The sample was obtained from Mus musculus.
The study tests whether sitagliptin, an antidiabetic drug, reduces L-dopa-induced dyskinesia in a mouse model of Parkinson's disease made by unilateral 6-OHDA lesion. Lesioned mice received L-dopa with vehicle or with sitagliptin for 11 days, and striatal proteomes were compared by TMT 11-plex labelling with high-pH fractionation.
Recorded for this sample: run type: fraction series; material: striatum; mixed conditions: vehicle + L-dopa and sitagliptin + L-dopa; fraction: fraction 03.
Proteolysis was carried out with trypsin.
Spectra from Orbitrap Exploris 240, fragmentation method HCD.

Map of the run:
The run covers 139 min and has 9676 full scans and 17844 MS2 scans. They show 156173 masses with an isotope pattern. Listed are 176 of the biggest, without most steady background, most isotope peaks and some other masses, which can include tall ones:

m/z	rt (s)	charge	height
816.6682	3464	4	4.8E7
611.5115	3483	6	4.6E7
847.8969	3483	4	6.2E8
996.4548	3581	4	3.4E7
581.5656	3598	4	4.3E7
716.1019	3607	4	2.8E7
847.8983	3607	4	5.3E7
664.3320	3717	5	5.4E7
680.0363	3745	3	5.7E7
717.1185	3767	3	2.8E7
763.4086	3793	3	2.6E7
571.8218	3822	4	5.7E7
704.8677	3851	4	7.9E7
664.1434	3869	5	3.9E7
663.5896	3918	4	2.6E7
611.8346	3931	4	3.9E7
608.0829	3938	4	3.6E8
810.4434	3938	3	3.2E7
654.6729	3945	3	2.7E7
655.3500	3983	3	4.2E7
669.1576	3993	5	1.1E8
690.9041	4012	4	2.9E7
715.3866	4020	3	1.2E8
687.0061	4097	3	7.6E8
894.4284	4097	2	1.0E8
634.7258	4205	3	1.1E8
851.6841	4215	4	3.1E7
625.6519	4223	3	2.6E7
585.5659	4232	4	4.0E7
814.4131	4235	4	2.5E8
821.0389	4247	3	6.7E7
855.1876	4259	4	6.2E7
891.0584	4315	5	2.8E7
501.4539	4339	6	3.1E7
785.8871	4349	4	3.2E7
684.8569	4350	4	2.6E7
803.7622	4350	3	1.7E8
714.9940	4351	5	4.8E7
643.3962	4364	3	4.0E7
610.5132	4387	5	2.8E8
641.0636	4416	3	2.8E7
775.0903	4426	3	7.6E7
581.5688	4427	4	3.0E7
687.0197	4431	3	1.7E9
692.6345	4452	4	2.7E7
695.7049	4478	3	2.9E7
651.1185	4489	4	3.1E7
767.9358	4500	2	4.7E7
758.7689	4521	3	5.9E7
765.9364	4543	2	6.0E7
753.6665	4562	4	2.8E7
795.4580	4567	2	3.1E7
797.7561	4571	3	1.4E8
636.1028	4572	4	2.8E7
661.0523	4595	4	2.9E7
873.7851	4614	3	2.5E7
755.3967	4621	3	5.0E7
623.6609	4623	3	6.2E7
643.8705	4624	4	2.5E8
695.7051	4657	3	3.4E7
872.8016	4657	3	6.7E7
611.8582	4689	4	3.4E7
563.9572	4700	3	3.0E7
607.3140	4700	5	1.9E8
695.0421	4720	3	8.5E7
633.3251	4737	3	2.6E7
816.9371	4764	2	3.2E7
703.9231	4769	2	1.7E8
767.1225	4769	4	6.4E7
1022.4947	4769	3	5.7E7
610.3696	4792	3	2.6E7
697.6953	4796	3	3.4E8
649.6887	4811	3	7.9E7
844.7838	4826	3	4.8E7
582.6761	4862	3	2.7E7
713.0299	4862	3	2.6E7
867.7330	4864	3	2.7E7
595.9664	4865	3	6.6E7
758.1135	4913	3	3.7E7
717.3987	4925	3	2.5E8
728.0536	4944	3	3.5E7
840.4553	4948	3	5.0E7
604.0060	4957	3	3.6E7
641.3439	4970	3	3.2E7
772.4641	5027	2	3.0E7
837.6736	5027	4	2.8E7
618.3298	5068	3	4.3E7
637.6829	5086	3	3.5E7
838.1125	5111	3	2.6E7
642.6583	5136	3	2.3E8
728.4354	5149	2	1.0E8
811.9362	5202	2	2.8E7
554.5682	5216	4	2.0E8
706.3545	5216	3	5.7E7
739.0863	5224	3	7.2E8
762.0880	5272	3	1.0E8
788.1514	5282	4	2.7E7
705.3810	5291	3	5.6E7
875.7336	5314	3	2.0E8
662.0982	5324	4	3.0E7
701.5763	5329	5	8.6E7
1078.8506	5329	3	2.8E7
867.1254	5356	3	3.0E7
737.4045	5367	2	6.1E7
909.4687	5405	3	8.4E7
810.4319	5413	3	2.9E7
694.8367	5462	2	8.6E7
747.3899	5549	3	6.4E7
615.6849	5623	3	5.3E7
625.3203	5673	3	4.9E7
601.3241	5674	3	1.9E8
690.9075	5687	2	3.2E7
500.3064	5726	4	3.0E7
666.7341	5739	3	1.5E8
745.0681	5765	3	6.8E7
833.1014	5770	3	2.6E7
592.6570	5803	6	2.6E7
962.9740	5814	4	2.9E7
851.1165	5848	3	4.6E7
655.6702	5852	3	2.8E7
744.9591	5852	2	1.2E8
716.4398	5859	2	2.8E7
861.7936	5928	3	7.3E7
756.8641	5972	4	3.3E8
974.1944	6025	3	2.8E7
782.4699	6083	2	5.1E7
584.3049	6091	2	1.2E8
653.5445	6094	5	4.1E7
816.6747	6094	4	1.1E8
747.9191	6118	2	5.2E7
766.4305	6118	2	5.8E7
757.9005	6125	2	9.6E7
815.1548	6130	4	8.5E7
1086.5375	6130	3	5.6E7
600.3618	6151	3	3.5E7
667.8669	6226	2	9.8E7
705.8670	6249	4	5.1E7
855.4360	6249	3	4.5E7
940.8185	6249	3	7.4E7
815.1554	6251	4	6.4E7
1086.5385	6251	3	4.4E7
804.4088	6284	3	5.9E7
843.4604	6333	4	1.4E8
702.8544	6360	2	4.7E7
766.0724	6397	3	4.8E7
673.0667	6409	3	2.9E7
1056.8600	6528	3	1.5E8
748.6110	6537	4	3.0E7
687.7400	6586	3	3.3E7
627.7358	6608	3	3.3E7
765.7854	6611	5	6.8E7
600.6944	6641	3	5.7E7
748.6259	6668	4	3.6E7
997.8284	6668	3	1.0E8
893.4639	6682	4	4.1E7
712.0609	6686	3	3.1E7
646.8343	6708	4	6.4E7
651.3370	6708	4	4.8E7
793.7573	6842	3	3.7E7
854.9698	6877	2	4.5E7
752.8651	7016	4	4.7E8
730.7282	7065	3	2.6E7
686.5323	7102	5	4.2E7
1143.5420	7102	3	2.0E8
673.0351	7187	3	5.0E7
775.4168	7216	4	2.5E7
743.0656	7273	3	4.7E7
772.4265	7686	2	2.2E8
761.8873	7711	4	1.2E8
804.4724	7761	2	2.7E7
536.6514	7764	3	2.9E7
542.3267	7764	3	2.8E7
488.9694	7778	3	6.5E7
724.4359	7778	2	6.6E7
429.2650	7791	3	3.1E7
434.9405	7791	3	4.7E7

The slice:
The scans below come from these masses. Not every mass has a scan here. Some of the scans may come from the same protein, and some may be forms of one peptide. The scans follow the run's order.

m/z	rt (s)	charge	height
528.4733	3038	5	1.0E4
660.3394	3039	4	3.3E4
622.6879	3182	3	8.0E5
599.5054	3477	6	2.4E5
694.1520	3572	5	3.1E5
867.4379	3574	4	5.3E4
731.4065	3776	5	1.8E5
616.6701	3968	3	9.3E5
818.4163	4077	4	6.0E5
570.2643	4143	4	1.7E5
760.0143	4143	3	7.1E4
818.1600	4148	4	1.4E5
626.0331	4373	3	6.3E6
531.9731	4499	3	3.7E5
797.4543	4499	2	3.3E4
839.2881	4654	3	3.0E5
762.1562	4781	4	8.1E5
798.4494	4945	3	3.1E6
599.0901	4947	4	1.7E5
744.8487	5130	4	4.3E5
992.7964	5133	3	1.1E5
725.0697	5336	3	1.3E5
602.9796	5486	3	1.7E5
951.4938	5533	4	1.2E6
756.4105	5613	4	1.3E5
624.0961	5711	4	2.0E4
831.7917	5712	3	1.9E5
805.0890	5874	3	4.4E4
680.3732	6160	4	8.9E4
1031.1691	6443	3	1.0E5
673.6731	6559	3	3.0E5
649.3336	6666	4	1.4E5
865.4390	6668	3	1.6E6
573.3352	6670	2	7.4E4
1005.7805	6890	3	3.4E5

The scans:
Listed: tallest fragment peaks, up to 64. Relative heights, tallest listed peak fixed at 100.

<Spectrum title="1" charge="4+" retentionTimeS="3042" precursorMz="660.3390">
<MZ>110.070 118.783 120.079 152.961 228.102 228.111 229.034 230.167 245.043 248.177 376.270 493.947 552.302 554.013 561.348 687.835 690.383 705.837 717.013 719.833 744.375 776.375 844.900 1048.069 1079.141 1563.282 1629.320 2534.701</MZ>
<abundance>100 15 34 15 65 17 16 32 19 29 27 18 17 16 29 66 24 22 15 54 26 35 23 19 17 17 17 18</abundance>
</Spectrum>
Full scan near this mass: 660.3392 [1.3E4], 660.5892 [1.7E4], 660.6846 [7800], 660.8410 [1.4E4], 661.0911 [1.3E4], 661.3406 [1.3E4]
Assignment: (+229.16)-TYRGM(+15.99)TPGEAEIHFLENAK(+229.16)
How sure: 0.90
Close rivals: -
Protein: Erythrocyte membrane protein band 4.1 like 1 (Epb41l1, E9PV14)
Peak annotations:
110.07	Imm-H
719.83	b11++
776.38	b12++
120.08	Imm-F
230.17	whole tag
561.35	y3
376.27	y1
690.38	y4
844.90	b13++

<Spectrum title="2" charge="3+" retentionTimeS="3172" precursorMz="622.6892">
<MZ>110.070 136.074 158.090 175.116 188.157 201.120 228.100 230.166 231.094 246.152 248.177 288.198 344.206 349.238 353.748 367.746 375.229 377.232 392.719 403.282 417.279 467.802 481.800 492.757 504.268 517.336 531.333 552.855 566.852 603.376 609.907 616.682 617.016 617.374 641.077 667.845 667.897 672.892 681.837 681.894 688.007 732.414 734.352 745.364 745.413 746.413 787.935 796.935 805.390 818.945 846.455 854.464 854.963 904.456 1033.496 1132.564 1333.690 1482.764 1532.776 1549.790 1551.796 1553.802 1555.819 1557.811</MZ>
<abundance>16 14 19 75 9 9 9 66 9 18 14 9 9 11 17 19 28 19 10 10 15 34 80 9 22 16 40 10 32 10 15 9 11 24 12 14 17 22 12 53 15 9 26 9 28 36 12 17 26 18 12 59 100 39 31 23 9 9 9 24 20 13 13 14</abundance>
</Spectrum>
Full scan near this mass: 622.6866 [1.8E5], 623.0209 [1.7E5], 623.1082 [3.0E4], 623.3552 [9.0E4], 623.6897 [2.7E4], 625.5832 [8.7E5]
Assignment: (+229.16)-FK(+229.16)VEVATEETVR
How sure: 0.99
Close rivals: -
Protein: Erythrocyte membrane protein band 4.1 like 1 (Epb41l1, E9PV14)
Peak annotations:
481.80	b4++
175.12	y1
230.17	whole tag
681.89	b8++
531.33	b5++
904.46	y8
746.41	b9++
566.85	b6++
1033.50	y9
375.23	y3
745.41	y11++
805.39	y7
734.35	y6
617.37	b7++
1132.56	y10
504.27	y4
672.89	b8-H2O++
377.23	b1
367.75	b2++
158.09	y1-NH3
796.94	b10++
417.28	b3++
787.94	b10-H2O++
617.02	precursor-NH3+++
349.24	a1
231.09	internal TE
201.12	internal TV
616.68	precursor-H2O+++

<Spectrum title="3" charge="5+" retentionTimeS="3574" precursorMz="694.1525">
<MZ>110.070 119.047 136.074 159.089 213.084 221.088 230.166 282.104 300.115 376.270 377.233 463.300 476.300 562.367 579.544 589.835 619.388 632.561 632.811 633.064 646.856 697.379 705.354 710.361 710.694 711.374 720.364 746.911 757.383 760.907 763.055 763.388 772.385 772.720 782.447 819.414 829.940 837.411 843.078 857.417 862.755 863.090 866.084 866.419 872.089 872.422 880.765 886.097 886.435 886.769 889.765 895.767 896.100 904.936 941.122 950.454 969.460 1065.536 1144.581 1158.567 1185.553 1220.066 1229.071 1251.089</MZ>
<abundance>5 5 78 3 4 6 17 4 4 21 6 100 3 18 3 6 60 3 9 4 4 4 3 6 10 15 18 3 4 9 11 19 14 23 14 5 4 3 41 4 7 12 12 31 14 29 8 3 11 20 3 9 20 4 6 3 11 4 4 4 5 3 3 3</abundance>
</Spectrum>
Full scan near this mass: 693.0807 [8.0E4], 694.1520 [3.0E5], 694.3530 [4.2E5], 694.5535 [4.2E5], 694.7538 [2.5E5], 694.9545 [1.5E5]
Assignment: (+229.16)-FVEDTK(+229.16)NEVHEREGWPDSAYGVSK(+229.16)
How sure: 0.99
Close rivals: -
Protein: Carbonyl reductase [NADPH] 3 (Cbr3, Q8K354)
Peak annotations:
463.30	y2
136.07	Imm-Y
619.39	y4
843.08	b17+++
872.42	b18+++ isotope
772.72	b15+++ isotope
376.27	y1
896.10	b19+++ isotope
720.36	b4
562.37	y3
230.17	whole tag
711.37	b8++
872.09	b18+++
782.45	y5
772.39	b15+++
710.69	b14+++ isotope
760.91	b9++
895.77	b19+++
377.23	b1
589.84	b6++
710.36	b14+++
221.09	internal YG
110.07	Imm-H
646.86	b7++
300.12	internal PDS
282.10	internal PDS-H2O
213.08	internal PD
159.09	Imm-W
476.30	b2

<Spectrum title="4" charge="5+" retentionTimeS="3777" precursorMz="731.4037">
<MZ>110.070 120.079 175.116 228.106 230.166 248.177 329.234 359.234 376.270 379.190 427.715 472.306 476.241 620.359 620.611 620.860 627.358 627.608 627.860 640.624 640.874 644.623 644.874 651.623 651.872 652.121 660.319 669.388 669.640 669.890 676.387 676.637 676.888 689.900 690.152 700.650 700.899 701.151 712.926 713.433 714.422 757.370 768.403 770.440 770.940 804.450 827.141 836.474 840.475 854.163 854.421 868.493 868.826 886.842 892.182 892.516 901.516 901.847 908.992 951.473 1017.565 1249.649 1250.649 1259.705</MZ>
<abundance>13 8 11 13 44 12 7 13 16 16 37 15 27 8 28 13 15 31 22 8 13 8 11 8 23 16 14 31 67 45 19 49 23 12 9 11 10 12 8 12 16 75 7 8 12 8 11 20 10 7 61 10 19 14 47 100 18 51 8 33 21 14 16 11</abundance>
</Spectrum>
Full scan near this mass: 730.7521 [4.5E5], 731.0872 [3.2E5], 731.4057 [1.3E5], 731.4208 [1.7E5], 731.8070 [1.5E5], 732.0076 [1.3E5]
Assignment: (+229.16)-VATAAAGLAVEREGRLGEK(+229.16)PAPVPPPGEDALR
How sure: 0.90
Close rivals: -
Protein: Synaptotagmin-7 (Syt7, A0A498WGM0)
Peak annotations:
757.37	y7
854.42	y8
901.85	b23+++ isotope
230.17	whole tag
427.72	y8++
951.47	y9
476.24	y9++
1017.57	b27+++
868.83	b22+++ isotope
901.52	b23+++
714.42	b6
379.19	y7++
660.32	y6
359.23	y3
175.12	y1
868.49	b22+++
329.23	b1

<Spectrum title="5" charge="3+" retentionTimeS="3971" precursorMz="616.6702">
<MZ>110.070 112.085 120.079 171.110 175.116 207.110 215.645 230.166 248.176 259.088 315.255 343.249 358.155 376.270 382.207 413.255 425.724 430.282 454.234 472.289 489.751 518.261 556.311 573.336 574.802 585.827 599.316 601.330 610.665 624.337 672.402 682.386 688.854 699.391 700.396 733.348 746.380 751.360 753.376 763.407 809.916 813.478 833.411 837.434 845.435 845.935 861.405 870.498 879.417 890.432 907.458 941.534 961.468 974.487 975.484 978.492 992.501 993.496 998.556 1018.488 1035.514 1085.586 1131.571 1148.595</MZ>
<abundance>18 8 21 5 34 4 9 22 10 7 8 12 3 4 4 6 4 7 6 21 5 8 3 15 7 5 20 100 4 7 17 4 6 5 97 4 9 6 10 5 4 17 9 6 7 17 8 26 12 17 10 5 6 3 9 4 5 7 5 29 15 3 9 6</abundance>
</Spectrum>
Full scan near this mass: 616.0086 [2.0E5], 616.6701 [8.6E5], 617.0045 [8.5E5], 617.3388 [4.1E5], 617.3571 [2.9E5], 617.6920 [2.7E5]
Assignment: (+229.16)-IEEVIGAGSFGEVRR
How sure: 0.99
Close rivals: -
Protein: Ephrin type-B receptor 6 (Ephb6, O08644)
Peak annotations:
601.33	b3
700.40	b4
175.12	y1
1018.49	y10-NH3
870.50	b6
230.17	whole tag
120.08	Imm-F
472.29	b2
599.32	y5-NH3
672.40	a4
813.48	b5
890.43	y8-NH3
1035.51	y10
573.34	a3
343.25	b1
907.46	y8
753.38	y14++
215.65	y3++
1131.57	y11-NH3
746.38	y6-NH3
833.41	y7-NH3
112.09	Imm-R-NH3
315.26	a1
518.26	y10++
624.34	y12++
430.28	y3
259.09	internal EE
574.80	y11++
454.23	y8++
413.26	y3-NH3
961.47	y9-NH3
1148.60	y11
688.85	y13++
941.53	b7
489.75	y9++
171.11	internal IG
998.56	b8
763.41	y6
425.72	y7++
382.21	y6++
610.67	precursor-H2O+++
978.49	y9
682.39	b4-H2O
358.16	internal EEV
1085.59	b9

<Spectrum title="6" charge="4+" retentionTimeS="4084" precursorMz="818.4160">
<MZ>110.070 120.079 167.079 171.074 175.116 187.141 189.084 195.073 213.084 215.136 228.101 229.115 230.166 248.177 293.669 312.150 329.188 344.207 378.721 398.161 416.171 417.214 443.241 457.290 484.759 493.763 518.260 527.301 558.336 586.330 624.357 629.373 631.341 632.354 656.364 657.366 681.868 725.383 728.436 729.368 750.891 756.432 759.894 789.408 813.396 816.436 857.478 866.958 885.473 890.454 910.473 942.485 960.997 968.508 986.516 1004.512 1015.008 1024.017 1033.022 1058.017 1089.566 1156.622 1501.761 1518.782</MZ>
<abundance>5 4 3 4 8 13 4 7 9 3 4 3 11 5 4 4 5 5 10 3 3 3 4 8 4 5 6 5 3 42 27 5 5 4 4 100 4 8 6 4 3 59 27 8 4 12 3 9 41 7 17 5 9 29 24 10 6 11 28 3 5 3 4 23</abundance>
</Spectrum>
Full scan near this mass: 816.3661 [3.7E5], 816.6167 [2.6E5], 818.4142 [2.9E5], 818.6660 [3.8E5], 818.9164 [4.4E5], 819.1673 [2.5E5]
Assignment: (+229.16)-LGEGAVEGSM(+15.99)RVSPSIQPQPQSQPTSLSR selected as M+2
How sure: 0.55
Close rivals: -
Protein: Tensin 1 (Tns1, A0A087WR29), if the peptide is right
Peak annotations:
657.37	b5
756.43	b6
586.33	b4
885.47	b7
230.17	whole tag
175.12	y1
728.44	a6
629.37	a5
189.08	internal TS
171.07	internal TS-H2O
229.12	internal VE
558.34	a4
857.48	a7

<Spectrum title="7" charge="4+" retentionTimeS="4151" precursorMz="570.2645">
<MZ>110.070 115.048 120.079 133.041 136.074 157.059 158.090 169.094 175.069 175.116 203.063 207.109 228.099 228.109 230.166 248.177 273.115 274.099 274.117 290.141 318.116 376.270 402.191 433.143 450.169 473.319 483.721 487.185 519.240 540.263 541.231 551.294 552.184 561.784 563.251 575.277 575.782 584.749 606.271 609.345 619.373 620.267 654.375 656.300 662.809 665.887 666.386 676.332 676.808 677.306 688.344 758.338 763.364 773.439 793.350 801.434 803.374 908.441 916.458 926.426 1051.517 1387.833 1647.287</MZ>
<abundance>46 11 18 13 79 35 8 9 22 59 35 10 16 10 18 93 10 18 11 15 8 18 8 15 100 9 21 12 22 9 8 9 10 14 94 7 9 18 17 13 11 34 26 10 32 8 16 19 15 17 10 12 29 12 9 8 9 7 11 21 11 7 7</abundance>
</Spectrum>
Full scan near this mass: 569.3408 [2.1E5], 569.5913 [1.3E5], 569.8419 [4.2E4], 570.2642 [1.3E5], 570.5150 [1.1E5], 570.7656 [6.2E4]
Assignment: (+229.16)-SDAYDHYSAIYSLLC(+57.02)DR
How sure: 0.98
Close rivals: -
Protein: Serine/threonine-protein kinase SIK3 (Sik3, Q6P4S6)
Peak annotations:
450.17	y3
563.25	y4
136.07	Imm-Y
175.12	y1
110.07	Imm-H
620.27	b9++
763.36	y6
926.43	y7
676.33	y5
230.17	whole tag
584.75	b8++
677.31	b10++ isotope
433.14	y3-NH3
676.81	b10++
290.14	y2
133.04	Imm-C(cam)
758.34	b11++
487.19	internal AYDH
274.12	internal LC(+57.02)
273.12	y2-NH3
158.09	y1-NH3
541.23	b7++

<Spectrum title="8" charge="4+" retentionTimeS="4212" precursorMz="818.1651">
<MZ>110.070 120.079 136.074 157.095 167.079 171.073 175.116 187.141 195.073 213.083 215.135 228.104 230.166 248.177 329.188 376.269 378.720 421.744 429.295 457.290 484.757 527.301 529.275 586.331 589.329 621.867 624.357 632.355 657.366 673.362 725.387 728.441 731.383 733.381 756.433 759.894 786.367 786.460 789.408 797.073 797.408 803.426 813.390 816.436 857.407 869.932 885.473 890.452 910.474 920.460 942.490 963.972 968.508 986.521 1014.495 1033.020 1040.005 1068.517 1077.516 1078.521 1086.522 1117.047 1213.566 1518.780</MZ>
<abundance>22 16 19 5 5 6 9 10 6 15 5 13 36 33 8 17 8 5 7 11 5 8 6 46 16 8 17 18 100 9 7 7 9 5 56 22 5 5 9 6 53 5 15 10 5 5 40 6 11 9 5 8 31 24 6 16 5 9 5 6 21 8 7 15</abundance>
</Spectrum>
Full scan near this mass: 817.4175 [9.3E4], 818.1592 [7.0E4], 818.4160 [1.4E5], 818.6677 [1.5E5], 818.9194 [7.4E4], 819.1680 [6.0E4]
Assignment: (+229.16)-LGEGAVEGSM(+15.99)RVSPSIQPQPQSQPTSLSR selected as M+1
How sure: 0.55
Close rivals: -
Protein: Tensin 1 (Tns1, A0A087WR29), if the peptide is right
Peak annotations:
657.37	b5
756.43	b6
586.33	b4
885.47	b7
230.17	whole tag
175.12	y1
963.97	b17-NH3++
728.44	a6
942.49	b8

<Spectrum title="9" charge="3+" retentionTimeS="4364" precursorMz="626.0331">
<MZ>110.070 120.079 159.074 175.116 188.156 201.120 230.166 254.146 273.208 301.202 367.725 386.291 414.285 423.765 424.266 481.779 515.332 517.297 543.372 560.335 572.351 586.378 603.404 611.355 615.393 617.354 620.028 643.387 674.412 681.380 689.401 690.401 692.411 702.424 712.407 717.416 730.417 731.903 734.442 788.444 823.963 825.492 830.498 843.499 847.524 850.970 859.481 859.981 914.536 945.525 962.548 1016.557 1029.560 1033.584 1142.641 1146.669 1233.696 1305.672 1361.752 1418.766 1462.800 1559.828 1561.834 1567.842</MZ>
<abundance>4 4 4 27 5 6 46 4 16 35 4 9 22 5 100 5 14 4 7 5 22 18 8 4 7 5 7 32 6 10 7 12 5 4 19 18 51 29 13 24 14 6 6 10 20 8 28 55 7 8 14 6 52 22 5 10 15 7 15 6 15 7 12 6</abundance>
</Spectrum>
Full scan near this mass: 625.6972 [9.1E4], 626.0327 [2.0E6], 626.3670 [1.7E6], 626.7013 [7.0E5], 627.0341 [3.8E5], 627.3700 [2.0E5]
Assignment: (+229.16)-AITGASLADIMAK(+229.16)R
How sure: 0.99
Close rivals: -
Protein: Large ribosomal subunit protein eL24 (Rpl24, Q8BP67)
Peak annotations:
424.27	y5++
1029.56	b9
730.42	b6
230.17	whole tag
301.20	b1
643.39	b5
731.90	y12++
175.12	y1
788.44	y13++
414.29	b2
1033.58	y7
572.35	b4
847.52	y5
712.41	b6-H2O
586.38	y3-NH3
717.42	y4-NH3
273.21	a1
1462.80	y12
1361.75	y11
1233.70	y9
515.33	b3
962.55	y6
734.44	y4
681.38	y11++
1146.67	y8
843.50	b7
386.29	a2
603.40	y3
945.53	y6-NH3
620.03	precursor-H2O+++
615.39	a5
914.54	b8
1016.56	y7-NH3
825.49	b7-H2O
830.50	y5-NH3
201.12	internal SL
481.78	y6++
560.34	internal MAK(+229.16)
617.35	y9++
1142.64	b10
702.42	a6
517.30	y7++
159.07	internal TG
367.73	y4++

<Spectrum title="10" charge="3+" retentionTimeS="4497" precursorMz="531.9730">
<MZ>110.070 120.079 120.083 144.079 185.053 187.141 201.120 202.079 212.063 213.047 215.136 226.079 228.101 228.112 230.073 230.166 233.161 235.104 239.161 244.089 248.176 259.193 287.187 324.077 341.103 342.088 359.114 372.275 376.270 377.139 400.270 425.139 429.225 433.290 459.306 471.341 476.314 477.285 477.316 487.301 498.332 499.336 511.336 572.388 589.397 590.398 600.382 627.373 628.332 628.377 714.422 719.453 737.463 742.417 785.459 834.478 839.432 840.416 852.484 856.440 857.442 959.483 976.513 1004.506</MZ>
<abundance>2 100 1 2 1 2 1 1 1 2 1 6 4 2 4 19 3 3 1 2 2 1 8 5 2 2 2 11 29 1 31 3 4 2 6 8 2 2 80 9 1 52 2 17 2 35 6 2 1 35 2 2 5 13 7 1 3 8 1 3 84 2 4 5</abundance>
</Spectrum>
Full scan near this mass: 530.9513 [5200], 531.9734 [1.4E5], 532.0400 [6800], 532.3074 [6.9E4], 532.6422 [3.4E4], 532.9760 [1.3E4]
Assignment: (+229.16)-GLVENDFLTK(+229.16)
How sure: 0.99
Close rivals: -
Protein: Myotubularin-related protein 13 (Sbf2, E9PXF8)
Peak annotations:
120.08	Imm-F
857.44	b6
477.32	y2
499.34	b3
590.40	y3
628.38	b4
400.27	b2
376.27	y1
230.17	whole tag
572.39	y3-H2O
742.42	b5
372.28	a2
287.19	b1
471.34	a3
840.42	b6-NH3
600.38	a4
459.31	y2-H2O
226.08	internal EN-H2O
1004.51	b7
737.46	y4
976.51	a7
230.07	internal ND
839.43	b6-H2O
359.11	internal END
187.14	internal LT-CO
714.42	a5
341.10	internal END-H2O
244.09	internal EN
719.45	y4-H2O
215.14	internal LT
239.16	y2++
259.19	a1
834.48	y5-H2O
852.48	y5
377.14	internal NDF
202.08	internal ND-CO

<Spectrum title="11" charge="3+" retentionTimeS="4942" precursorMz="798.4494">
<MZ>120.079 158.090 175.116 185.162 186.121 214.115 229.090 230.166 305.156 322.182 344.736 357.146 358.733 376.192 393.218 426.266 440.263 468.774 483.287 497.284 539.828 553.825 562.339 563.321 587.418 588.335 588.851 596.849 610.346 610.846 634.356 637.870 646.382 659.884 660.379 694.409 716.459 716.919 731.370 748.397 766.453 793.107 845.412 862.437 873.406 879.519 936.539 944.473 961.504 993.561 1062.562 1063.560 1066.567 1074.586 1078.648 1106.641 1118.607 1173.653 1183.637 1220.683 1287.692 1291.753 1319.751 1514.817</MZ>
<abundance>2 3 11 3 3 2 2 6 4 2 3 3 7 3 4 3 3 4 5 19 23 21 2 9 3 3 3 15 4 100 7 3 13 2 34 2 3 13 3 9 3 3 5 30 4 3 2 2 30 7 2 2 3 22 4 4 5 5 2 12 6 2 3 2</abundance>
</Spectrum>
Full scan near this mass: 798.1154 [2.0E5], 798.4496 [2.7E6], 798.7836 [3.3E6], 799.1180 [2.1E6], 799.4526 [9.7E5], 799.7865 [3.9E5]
Assignment: (+229.16)-K(+229.16)EYGGLNVLVNNAGIAFR
How sure: 0.99
Close rivals: -
Protein: Carbonyl reductase [NADPH] 3 (Cbr3, Q8K354)
Peak annotations:
610.85	b7++
660.38	b8++
862.44	y8
961.50	y9
1074.59	y10
553.83	b6++
497.28	b5++
716.92	b9++
1220.68	b7
175.12	y1
748.40	y7
563.32	y5
634.36	y6
358.73	b2++
993.56	b5
230.17	whole tag
1287.69	y12
1173.65	y11
845.41	y8-NH3
1106.64	b6
1078.65	a6
468.77	b4++
305.16	y2-NH3
393.22	y3
766.45	b10++
1319.75	b8
440.26	b3++
426.27	internal NVLV
376.19	y3-NH3
357.15	internal NNAG
587.42	b1
158.09	y1-NH3
716.46	b2
186.12	internal NV-CO
731.37	y7-NH3
879.52	b3
229.09	internal NN
1291.75	a8
214.12	internal NV
944.47	y9-NH3
1514.82	y15
322.18	y2
120.08	Imm-F
936.54	b4

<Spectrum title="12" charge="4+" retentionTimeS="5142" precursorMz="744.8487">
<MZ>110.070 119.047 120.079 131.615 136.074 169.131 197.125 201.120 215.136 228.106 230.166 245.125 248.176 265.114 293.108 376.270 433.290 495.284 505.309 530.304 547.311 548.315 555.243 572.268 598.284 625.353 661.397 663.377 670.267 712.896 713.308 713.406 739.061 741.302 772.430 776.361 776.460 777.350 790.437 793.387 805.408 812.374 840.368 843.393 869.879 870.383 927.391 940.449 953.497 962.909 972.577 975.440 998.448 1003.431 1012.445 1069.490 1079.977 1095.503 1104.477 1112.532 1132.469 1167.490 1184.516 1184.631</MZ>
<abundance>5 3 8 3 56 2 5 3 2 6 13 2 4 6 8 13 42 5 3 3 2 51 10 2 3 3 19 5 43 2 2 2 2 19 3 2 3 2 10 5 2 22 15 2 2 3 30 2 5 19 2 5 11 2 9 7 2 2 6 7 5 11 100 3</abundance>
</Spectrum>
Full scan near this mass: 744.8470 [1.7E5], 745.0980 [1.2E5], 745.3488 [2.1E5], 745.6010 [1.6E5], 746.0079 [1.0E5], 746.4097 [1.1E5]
Assignment: RGFGFVEFEDPRDADDAVYELDGK(+229.16)
How sure: 0.99
Close rivals: -
Protein: Serine/arginine-rich splicing factor 5 (Srsf5, O35326)
Peak annotations:
1184.52	b10
136.07	Imm-Y
548.32	y3
670.27	internal PRDADD
433.29	y2
927.39	b16++
812.37	b14++
661.40	y4
962.91	b17++
230.17	whole tag
376.27	y1
1167.49	b10-NH3
790.44	y5
555.24	internal PRDAD
1012.45	b18++
293.11	internal YE
120.08	Imm-F
1069.49	b9
265.11	internal YE-CO
793.39	b7
953.50	y6
772.43	y5-H2O
870.38	b15++ isotope
530.30	y3-H2O
869.88	b15++
1003.43	b18-H2O++
940.45	b8
776.36	b7-NH3

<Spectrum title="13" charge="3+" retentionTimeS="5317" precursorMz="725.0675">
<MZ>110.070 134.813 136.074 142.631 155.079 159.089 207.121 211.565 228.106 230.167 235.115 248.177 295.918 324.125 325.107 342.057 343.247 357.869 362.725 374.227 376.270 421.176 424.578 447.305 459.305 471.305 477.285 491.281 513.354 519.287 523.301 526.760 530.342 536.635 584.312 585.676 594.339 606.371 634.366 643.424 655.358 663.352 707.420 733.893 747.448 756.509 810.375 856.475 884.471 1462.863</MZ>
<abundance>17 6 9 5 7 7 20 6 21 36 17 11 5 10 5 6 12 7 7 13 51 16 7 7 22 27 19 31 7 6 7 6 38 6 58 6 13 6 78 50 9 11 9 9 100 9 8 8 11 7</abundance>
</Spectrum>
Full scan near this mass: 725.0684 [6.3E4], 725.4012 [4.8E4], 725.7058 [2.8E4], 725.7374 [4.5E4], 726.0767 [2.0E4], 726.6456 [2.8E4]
Assignment: (+229.16)-LQYLPHADWIIAM(+15.99)K(+229.16)
How sure: 0.99
Close rivals: -
Protein: ATP-binding cassette sub-family C member 8 (Abcc8, B2RUS7)
Peak annotations:
747.45	b4
634.37	b3
584.31	b8++
376.27	y1
643.42	y4-CH4SO
530.34	y3-CH4SO
230.17	whole tag
491.28	b6++
471.31	b2
459.31	y2-CH4SO
207.12	internal PH-CO
110.07	Imm-H
235.12	internal PH
421.18	internal PHAD
594.34	y3
343.25	b1
324.13	internal HAD
136.07	Imm-Y
707.42	y4
733.89	b10++
756.51	y5-CH4SO
159.09	Imm-W
523.30	y2
606.37	a3

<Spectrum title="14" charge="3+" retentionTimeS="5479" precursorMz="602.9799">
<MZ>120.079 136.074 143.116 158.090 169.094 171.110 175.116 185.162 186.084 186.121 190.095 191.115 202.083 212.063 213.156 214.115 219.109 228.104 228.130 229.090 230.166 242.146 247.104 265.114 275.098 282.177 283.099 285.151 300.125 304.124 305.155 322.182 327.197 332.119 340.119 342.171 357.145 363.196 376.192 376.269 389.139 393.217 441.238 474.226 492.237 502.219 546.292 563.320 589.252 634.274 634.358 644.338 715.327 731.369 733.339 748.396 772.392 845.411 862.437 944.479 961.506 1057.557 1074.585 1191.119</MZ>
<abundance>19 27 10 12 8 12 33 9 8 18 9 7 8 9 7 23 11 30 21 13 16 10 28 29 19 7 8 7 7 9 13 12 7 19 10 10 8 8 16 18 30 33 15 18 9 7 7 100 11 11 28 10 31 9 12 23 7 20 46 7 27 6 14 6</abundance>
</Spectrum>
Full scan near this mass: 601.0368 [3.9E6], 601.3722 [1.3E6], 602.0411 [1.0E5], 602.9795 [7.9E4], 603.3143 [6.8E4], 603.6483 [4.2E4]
Against scan 11, this peptide measures about 586.41 Da lighter. Shared peaks include that scan's y2, y3, y5, y6, y7, y8, y9 and y10. Moved by the same mass: scan 11's b7 to 634.27 (b6 here), b8 to 733.34 (b7 here).
Assignment: EYGGLNVLVNNAGIAFR
How sure: 0.99
Close rivals: -
Protein: Carbonyl reductase [NADPH] 3 (Cbr3, Q8K354)
Peak annotations:
563.32	y5
862.44	y8
393.22	y3
175.12	y1
715.33	b7-H2O
389.14	b4-H2O
265.11	a2
634.36	y6
136.07	Imm-Y
961.51	y9
214.12	internal NV
748.40	y7
228.13	internal LN
845.41	y8-NH3
275.10	b2-H2O
332.12	b3-H2O
120.08	Imm-F
186.12	internal NV-CO
376.19	y3-NH3
441.24	internal LVNN
1074.59	y10
305.16	y2-NH3
229.09	internal NN
158.09	y1-NH3
733.34	b7
322.18	y2
171.11	internal GL
634.27	b6
219.11	internal AF
242.15	internal AGI
143.12	internal GL-CO
342.17	internal GGLN
185.16	internal VL-CO
731.37	y7-NH3
357.15	internal NNAG
186.08	internal NA
285.15	internal GLN
502.22	b5-H2O
191.12	internal AF-CO
300.13	internal NNA
213.16	internal VL
327.20	internal LNV
546.29	y5-NH3
944.48	y9-NH3
1057.56	y10-NH3

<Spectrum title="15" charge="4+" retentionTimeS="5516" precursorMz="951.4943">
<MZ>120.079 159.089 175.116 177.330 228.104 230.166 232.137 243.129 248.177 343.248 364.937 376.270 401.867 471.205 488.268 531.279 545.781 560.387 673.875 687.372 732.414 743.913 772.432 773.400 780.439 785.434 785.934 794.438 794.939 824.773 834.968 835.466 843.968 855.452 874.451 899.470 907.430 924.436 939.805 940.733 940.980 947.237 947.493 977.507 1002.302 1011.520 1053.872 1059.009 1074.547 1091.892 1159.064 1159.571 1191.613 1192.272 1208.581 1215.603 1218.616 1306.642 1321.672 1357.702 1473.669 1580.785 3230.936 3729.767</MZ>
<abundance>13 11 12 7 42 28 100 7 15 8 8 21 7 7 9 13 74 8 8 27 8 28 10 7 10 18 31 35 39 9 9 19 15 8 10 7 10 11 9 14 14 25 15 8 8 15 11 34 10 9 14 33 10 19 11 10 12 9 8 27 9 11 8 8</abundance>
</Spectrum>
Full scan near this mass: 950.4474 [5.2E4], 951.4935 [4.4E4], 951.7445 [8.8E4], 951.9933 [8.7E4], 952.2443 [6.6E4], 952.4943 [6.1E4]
Assignment: (+229.16)-VYTRPEDLGLLTVPATQREESGSSLTEILADGR
How sure: 0.90
Close rivals: -
Protein: Erythrocyte membrane protein band 4.1 like 1 (Epb41l1, E9PV14)
Peak annotations:
232.14	y2
545.78	b7++
794.94	b12++ isotope
794.44	b12++
1059.01	y20++
1159.57	y22++ isotope
785.93	b12-H2O++ isotope
743.91	b11++
230.17	whole tag
687.37	b10++
947.24	precursor-NH3++++
785.43	b12-H2O++
947.49	precursor-NH3++++ isotope
843.97	b13++
1159.06	y22++
531.28	y5
175.12	y1
1218.62	y12
924.44	y17++
1053.87	b27+++
1215.60	y23++
874.45	y8
834.97	b13-H2O++
488.27	b6++
732.41	b4-NH3
1321.67	b22++
243.13	internal EI
773.40	y7

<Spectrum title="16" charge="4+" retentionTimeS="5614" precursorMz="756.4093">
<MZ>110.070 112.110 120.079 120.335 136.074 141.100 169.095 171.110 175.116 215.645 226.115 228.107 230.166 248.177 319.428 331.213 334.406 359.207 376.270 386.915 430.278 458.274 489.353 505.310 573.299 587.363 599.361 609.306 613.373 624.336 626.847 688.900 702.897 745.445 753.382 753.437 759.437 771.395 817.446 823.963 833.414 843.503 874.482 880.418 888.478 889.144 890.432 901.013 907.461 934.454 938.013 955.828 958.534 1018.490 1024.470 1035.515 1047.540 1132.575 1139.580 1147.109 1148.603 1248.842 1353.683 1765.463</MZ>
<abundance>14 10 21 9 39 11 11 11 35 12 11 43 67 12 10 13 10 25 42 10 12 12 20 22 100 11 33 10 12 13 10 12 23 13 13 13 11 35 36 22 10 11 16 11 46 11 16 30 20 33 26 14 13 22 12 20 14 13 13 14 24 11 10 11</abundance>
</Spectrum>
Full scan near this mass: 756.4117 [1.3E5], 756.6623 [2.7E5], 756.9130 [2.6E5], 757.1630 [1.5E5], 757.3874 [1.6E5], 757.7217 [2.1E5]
Against scan 5, the neutral mass is about 1174.62 Da heavier. The peaks in common include scan 5's y1, y3++, y8, y10, y11, y12++ and y14++.
Assignment: (+229.16)-EVDPTYIK(+229.16)IEEVIGAGSFGEVRR
How sure: 0.99
Close rivals: -
Protein: Ephrin type-B receptor 6 (Ephb6, O08644)
Peak annotations:
573.30	b3
230.17	whole tag
888.48	b11++
136.07	Imm-Y
817.45	y20+++
771.40	b5
175.12	y1
934.45	b6
938.01	b12++
359.21	b1
1148.60	y11
702.90	b8++
823.96	b10++
1018.49	y10-NH3
120.08	Imm-F
907.46	y8
1035.52	y10
890.43	y8-NH3
1047.54	b7
331.21	a1
624.34	y12++
753.38	y14++
430.28	a2
458.27	b2
215.65	y3++
759.44	b9++
171.11	internal IG
833.41	y7-NH3

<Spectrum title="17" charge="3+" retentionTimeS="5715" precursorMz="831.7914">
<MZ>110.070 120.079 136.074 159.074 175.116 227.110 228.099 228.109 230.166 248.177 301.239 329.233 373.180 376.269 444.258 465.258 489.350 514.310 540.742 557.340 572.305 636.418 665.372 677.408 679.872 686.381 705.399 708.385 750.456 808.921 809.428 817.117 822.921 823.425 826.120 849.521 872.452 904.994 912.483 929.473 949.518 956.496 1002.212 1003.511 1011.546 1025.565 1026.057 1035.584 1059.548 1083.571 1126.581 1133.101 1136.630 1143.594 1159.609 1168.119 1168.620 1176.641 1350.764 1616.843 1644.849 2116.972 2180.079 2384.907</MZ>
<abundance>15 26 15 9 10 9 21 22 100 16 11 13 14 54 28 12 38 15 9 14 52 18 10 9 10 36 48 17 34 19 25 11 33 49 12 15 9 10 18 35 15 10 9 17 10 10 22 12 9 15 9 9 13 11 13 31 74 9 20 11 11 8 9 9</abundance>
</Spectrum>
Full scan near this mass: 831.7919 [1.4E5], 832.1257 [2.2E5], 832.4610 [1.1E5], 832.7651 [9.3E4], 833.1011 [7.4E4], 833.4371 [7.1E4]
Assignment: (+229.16)-VDLESRVDTLTGEVNFLK(+229.16)
How sure: 0.99
Close rivals: -
Peak annotations:
230.17	whole tag
376.27	y1
572.31	b8++
823.43	b13++ isotope
489.35	y2
686.38	b4
929.47	b15++
750.46	y4
822.92	b13++
444.26	b2
120.08	Imm-F
1350.76	y10
912.48	b6-NH3
636.42	y3
849.52	y5
557.34	b3
329.23	b1
1136.63	y8
1035.58	y7
465.26	b6++
826.12	precursor-NH3+++
1616.84	a13
1644.85	b13
301.24	a1
1143.59	b8
1011.55	b7-NH3
1025.57	y16++
1126.58	b8-NH3
872.45	b14++
1059.55	b17++

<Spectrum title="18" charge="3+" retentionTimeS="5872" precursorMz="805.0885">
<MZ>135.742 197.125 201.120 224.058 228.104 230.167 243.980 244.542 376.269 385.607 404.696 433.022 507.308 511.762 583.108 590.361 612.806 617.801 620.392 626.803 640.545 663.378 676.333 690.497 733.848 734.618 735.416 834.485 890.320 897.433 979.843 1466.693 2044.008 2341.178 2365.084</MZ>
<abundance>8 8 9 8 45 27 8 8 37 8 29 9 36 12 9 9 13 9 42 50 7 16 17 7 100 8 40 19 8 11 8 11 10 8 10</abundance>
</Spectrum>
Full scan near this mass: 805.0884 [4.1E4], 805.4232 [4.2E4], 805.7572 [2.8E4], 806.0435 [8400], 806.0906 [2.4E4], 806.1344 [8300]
Assignment: (+229.16)-FRC(+57.02)DTLTEVDLVDLMK(+229.16)
How sure: 0.99
Close rivals: -
Protein: Carbonyl reductase [NADPH] 3 (Cbr3, Q8K354)
Peak annotations:
733.85	b10++
626.80	b8++
620.39	y3
735.42	y4
376.27	y1
507.31	y2
404.70	b4++
230.17	whole tag
834.49	y5
676.33	b3-NH3
511.76	b6++
897.43	b13++
1466.69	b10
617.80	b8-H2O++

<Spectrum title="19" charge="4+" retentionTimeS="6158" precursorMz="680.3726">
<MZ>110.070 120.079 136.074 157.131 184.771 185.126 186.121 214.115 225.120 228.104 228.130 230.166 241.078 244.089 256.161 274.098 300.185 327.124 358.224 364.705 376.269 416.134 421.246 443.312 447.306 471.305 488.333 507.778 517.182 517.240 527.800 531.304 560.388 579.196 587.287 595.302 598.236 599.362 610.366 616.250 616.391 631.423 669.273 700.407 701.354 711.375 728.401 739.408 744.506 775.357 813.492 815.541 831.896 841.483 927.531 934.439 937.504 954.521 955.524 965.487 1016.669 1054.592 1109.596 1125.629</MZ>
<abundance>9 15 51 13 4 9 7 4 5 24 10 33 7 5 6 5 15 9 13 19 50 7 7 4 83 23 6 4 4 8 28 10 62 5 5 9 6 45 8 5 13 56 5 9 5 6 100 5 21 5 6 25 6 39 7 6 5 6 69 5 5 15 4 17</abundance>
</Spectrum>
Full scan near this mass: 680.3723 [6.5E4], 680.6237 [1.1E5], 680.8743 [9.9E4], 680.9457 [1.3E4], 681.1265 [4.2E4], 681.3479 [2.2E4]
Assignment: (+229.16)-QLQELNVAYN(+0.98)GAGDTVALALAK(+229.16)
How sure: 0.90
Close rivals: -
Protein: NLR family member X1 (Nlrx1, Q3TL44)
Peak annotations:
728.40	b4
447.31	y2
955.52	b6
560.39	y3
631.42	y4
136.07	Imm-Y
376.27	y1
599.36	b3
841.48	b5
230.17	whole tag
815.54	y6
471.31	b2
744.51	y5
1125.63	b8
1054.59	b7
358.22	b1
157.13	internal AL-CO
228.13	internal LN
700.41	a4
185.13	internal AL
927.53	a6
186.12	internal NV-CO
711.38	b4-NH3
813.49	a5
256.16	internal ALA
244.09	internal N(+0.98)GA
274.10	internal GDT
214.12	internal NV
443.31	a2

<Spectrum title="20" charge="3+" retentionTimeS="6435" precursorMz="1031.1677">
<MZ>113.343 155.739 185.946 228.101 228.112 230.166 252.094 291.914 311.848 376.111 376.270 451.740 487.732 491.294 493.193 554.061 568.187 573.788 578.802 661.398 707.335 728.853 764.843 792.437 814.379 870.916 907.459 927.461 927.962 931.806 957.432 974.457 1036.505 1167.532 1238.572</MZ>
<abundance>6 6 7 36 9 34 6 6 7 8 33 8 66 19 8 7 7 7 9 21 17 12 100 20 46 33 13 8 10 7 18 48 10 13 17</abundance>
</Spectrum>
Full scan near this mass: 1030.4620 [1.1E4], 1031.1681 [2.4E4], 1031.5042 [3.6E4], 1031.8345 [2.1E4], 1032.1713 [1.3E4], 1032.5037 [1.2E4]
Assignment: (+229.16)-EERQSDPLNDDVLLAMEDMGLDK(+229.16)
How sure: 0.99
Close rivals: -
Protein: Serine/threonine-protein kinase SIK3 (Sik3, Q6P4S6)
Peak annotations:
764.84	b11++
487.73	b6++
974.46	b6
814.38	b12++
230.17	whole tag
376.27	y1
870.92	b13++
661.40	y4
792.44	y5
491.29	y2
957.43	b6-NH3
707.34	b10++
1238.57	y9
907.46	y6
1167.53	y8
1036.51	y7
927.96	b14++ isotope
376.11	internal MED
927.46	b14++

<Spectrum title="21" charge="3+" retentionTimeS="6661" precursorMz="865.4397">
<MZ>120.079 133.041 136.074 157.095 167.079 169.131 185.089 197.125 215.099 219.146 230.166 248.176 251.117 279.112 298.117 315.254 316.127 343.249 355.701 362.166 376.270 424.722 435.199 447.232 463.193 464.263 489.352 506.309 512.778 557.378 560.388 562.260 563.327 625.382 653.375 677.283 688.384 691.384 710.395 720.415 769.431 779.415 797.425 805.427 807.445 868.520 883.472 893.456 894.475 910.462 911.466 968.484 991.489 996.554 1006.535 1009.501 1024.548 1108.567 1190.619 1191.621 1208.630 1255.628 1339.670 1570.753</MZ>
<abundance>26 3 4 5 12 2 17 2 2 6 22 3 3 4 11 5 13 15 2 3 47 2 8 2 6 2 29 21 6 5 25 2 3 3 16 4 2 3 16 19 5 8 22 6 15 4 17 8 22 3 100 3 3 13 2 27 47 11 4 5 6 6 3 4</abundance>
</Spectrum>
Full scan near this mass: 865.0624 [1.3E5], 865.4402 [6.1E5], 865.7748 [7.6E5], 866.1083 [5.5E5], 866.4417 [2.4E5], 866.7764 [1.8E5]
Assignment: (+229.16)-IYFGSNIPSMFVDSSC(+57.02)ALK(+229.16)
How sure: 0.99
Close rivals: -
Protein: Erlin-1 (Erlin1, Q91X78)
Peak annotations:
911.47	b6
376.27	y1
1024.55	b7
489.35	y2
1009.50	y7
120.08	Imm-F
560.39	y3
230.17	whole tag
894.48	y6
797.43	b5
506.31	b2
720.42	y4
883.47	a6
185.09	internal PS
710.40	b4
653.38	b3
343.25	b1
807.45	y5
996.55	a7
316.13	internal PSM
167.08	internal PS-H2O
298.12	internal PSM-H2O
1108.57	y8
893.46	b6-H2O
779.42	b5-H2O
463.19	internal PSMF
1255.63	y9
1208.63	b9
315.25	a1
1191.62	b9-H2O isotope
769.43	a5
157.10	internal PS-CO
136.07	Imm-Y
279.11	internal MF
1570.75	y12
1190.62	b9-H2O
677.28	internal PSMFVD
251.12	internal MF-CO
1339.67	b10
362.17	internal FVD
625.38	a3
133.04	Imm-C(cam)
991.49	y7-H2O
562.26	internal PSMFV
215.10	internal VD
1006.54	b7-H2O

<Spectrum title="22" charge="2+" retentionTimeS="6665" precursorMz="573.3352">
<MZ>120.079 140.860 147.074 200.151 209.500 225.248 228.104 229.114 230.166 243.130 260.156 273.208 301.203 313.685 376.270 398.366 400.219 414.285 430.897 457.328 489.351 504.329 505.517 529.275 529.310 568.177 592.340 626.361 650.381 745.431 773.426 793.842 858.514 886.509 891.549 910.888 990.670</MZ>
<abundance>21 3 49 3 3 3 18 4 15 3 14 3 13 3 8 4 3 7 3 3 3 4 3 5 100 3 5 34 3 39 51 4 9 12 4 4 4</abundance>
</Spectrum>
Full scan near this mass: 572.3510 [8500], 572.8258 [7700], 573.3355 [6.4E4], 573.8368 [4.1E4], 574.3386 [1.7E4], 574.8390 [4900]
Assignment: (+229.16)-ALDPFLLQ
How sure: 0.99
Close rivals: -
Protein: Tyrosine-protein phosphatase non-receptor type 5 (Ptpn5, P54830)
Peak annotations:
529.31	b3
773.43	b5
147.07	y1
745.43	a5
626.36	b4
120.08	Imm-F
230.17	whole tag
260.16	y2
301.20	b1
886.51	b6
858.51	a6
414.29	b2
229.11	internal LD
273.21	a1
243.13	y2-NH3

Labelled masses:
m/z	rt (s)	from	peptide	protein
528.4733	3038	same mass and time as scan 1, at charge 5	(+229.16)-TYRGM(+15.99)TPGEAEIHFLENAK(+229.16)	Epb41l1
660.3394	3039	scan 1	(+229.16)-TYRGM(+15.99)TPGEAEIHFLENAK(+229.16)	Epb41l1
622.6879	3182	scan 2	(+229.16)-FK(+229.16)VEVATEETVR	Epb41l1
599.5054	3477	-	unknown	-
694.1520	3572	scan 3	(+229.16)-FVEDTK(+229.16)NEVHEREGWPDSAYGVSK(+229.16)	Cbr3
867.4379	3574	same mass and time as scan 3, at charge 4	(+229.16)-FVEDTK(+229.16)NEVHEREGWPDSAYGVSK(+229.16)	Cbr3
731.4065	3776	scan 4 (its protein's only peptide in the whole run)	(+229.16)-VATAAAGLAVEREGRLGEK(+229.16)PAPVPPPGEDALR	Syt7 (rests on one peptide)
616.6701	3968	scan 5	(+229.16)-IEEVIGAGSFGEVRR	Ephb6
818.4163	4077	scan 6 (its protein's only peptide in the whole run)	(+229.16)-LGEGAVEGSM(+15.99)RVSPSIQPQPQSQPTSLSR selected as M+2 (uncertain)	Tns1, if the peptide is right (rests on one peptide)
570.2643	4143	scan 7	(+229.16)-SDAYDHYSAIYSLLC(+57.02)DR	Sik3
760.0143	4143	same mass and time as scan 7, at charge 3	(+229.16)-SDAYDHYSAIYSLLC(+57.02)DR	Sik3
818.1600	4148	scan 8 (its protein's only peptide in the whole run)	(+229.16)-LGEGAVEGSM(+15.99)RVSPSIQPQPQSQPTSLSR selected as M+1 (uncertain)	Tns1, if the peptide is right (rests on one peptide)
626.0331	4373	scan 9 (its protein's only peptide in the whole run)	(+229.16)-AITGASLADIMAK(+229.16)R	Rpl24 (rests on one peptide)
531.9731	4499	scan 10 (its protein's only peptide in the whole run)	(+229.16)-GLVENDFLTK(+229.16)	Sbf2 (rests on one peptide)
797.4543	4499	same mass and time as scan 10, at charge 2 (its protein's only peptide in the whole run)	(+229.16)-GLVENDFLTK(+229.16)	Sbf2 (rests on one peptide)
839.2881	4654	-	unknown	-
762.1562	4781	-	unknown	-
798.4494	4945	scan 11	(+229.16)-K(+229.16)EYGGLNVLVNNAGIAFR	Cbr3
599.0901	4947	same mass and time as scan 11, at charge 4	(+229.16)-K(+229.16)EYGGLNVLVNNAGIAFR	Cbr3
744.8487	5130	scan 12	RGFGFVEFEDPRDADDAVYELDGK(+229.16)	Srsf5
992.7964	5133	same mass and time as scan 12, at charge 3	RGFGFVEFEDPRDADDAVYELDGK(+229.16)	Srsf5
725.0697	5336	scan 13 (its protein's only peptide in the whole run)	(+229.16)-LQYLPHADWIIAM(+15.99)K(+229.16)	Abcc8 (rests on one peptide)
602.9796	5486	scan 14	EYGGLNVLVNNAGIAFR	Cbr3
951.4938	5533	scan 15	(+229.16)-VYTRPEDLGLLTVPATQREESGSSLTEILADGR	Epb41l1
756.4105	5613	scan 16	(+229.16)-EVDPTYIK(+229.16)IEEVIGAGSFGEVRR	Ephb6
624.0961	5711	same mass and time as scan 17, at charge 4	(+229.16)-VDLESRVDTLTGEVNFLK(+229.16)	-
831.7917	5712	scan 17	(+229.16)-VDLESRVDTLTGEVNFLK(+229.16)	-
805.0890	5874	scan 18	(+229.16)-FRC(+57.02)DTLTEVDLVDLMK(+229.16)	Cbr3
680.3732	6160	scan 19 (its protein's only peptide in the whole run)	(+229.16)-QLQELNVAYN(+0.98)GAGDTVALALAK(+229.16)	Nlrx1 (rests on one peptide)
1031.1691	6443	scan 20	(+229.16)-EERQSDPLNDDVLLAMEDMGLDK(+229.16)	Sik3
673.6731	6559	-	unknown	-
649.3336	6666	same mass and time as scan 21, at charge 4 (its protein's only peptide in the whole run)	(+229.16)-IYFGSNIPSMFVDSSC(+57.02)ALK(+229.16)	Erlin1 (rests on one peptide)
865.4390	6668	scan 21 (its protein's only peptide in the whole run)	(+229.16)-IYFGSNIPSMFVDSSC(+57.02)ALK(+229.16)	Erlin1 (rests on one peptide)
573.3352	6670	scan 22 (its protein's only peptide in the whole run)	(+229.16)-ALDPFLLQ	Ptpn5 (rests on one peptide)
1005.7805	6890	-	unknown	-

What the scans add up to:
- Scans 1, 2 and 15: 3 peptides of Erythrocyte membrane protein band 4.1 like 1 (Epb41l1, E9PV14). These scans cover residues 260-278, 566-598 and 609-620 of its 1556 residues.
- Scans 3, 11, 14 and 18: 4 peptides of Carbonyl reductase [NADPH] 3 (Cbr3, Q8K354). These scans cover residues 79-96, 158-173 and 175-198 of its 277 residues.
- Scans 5 and 16: 2 peptides of Ephrin type-B receptor 6 (Ephb6, O08644). These scans cover residues 657-679 of its 1014 residues.
- Scans 7 and 20: 2 peptides of Serine/threonine-protein kinase SIK3 (Sik3, Q6P4S6). These scans cover residues 338-360 and 369-385 of its 1369 residues.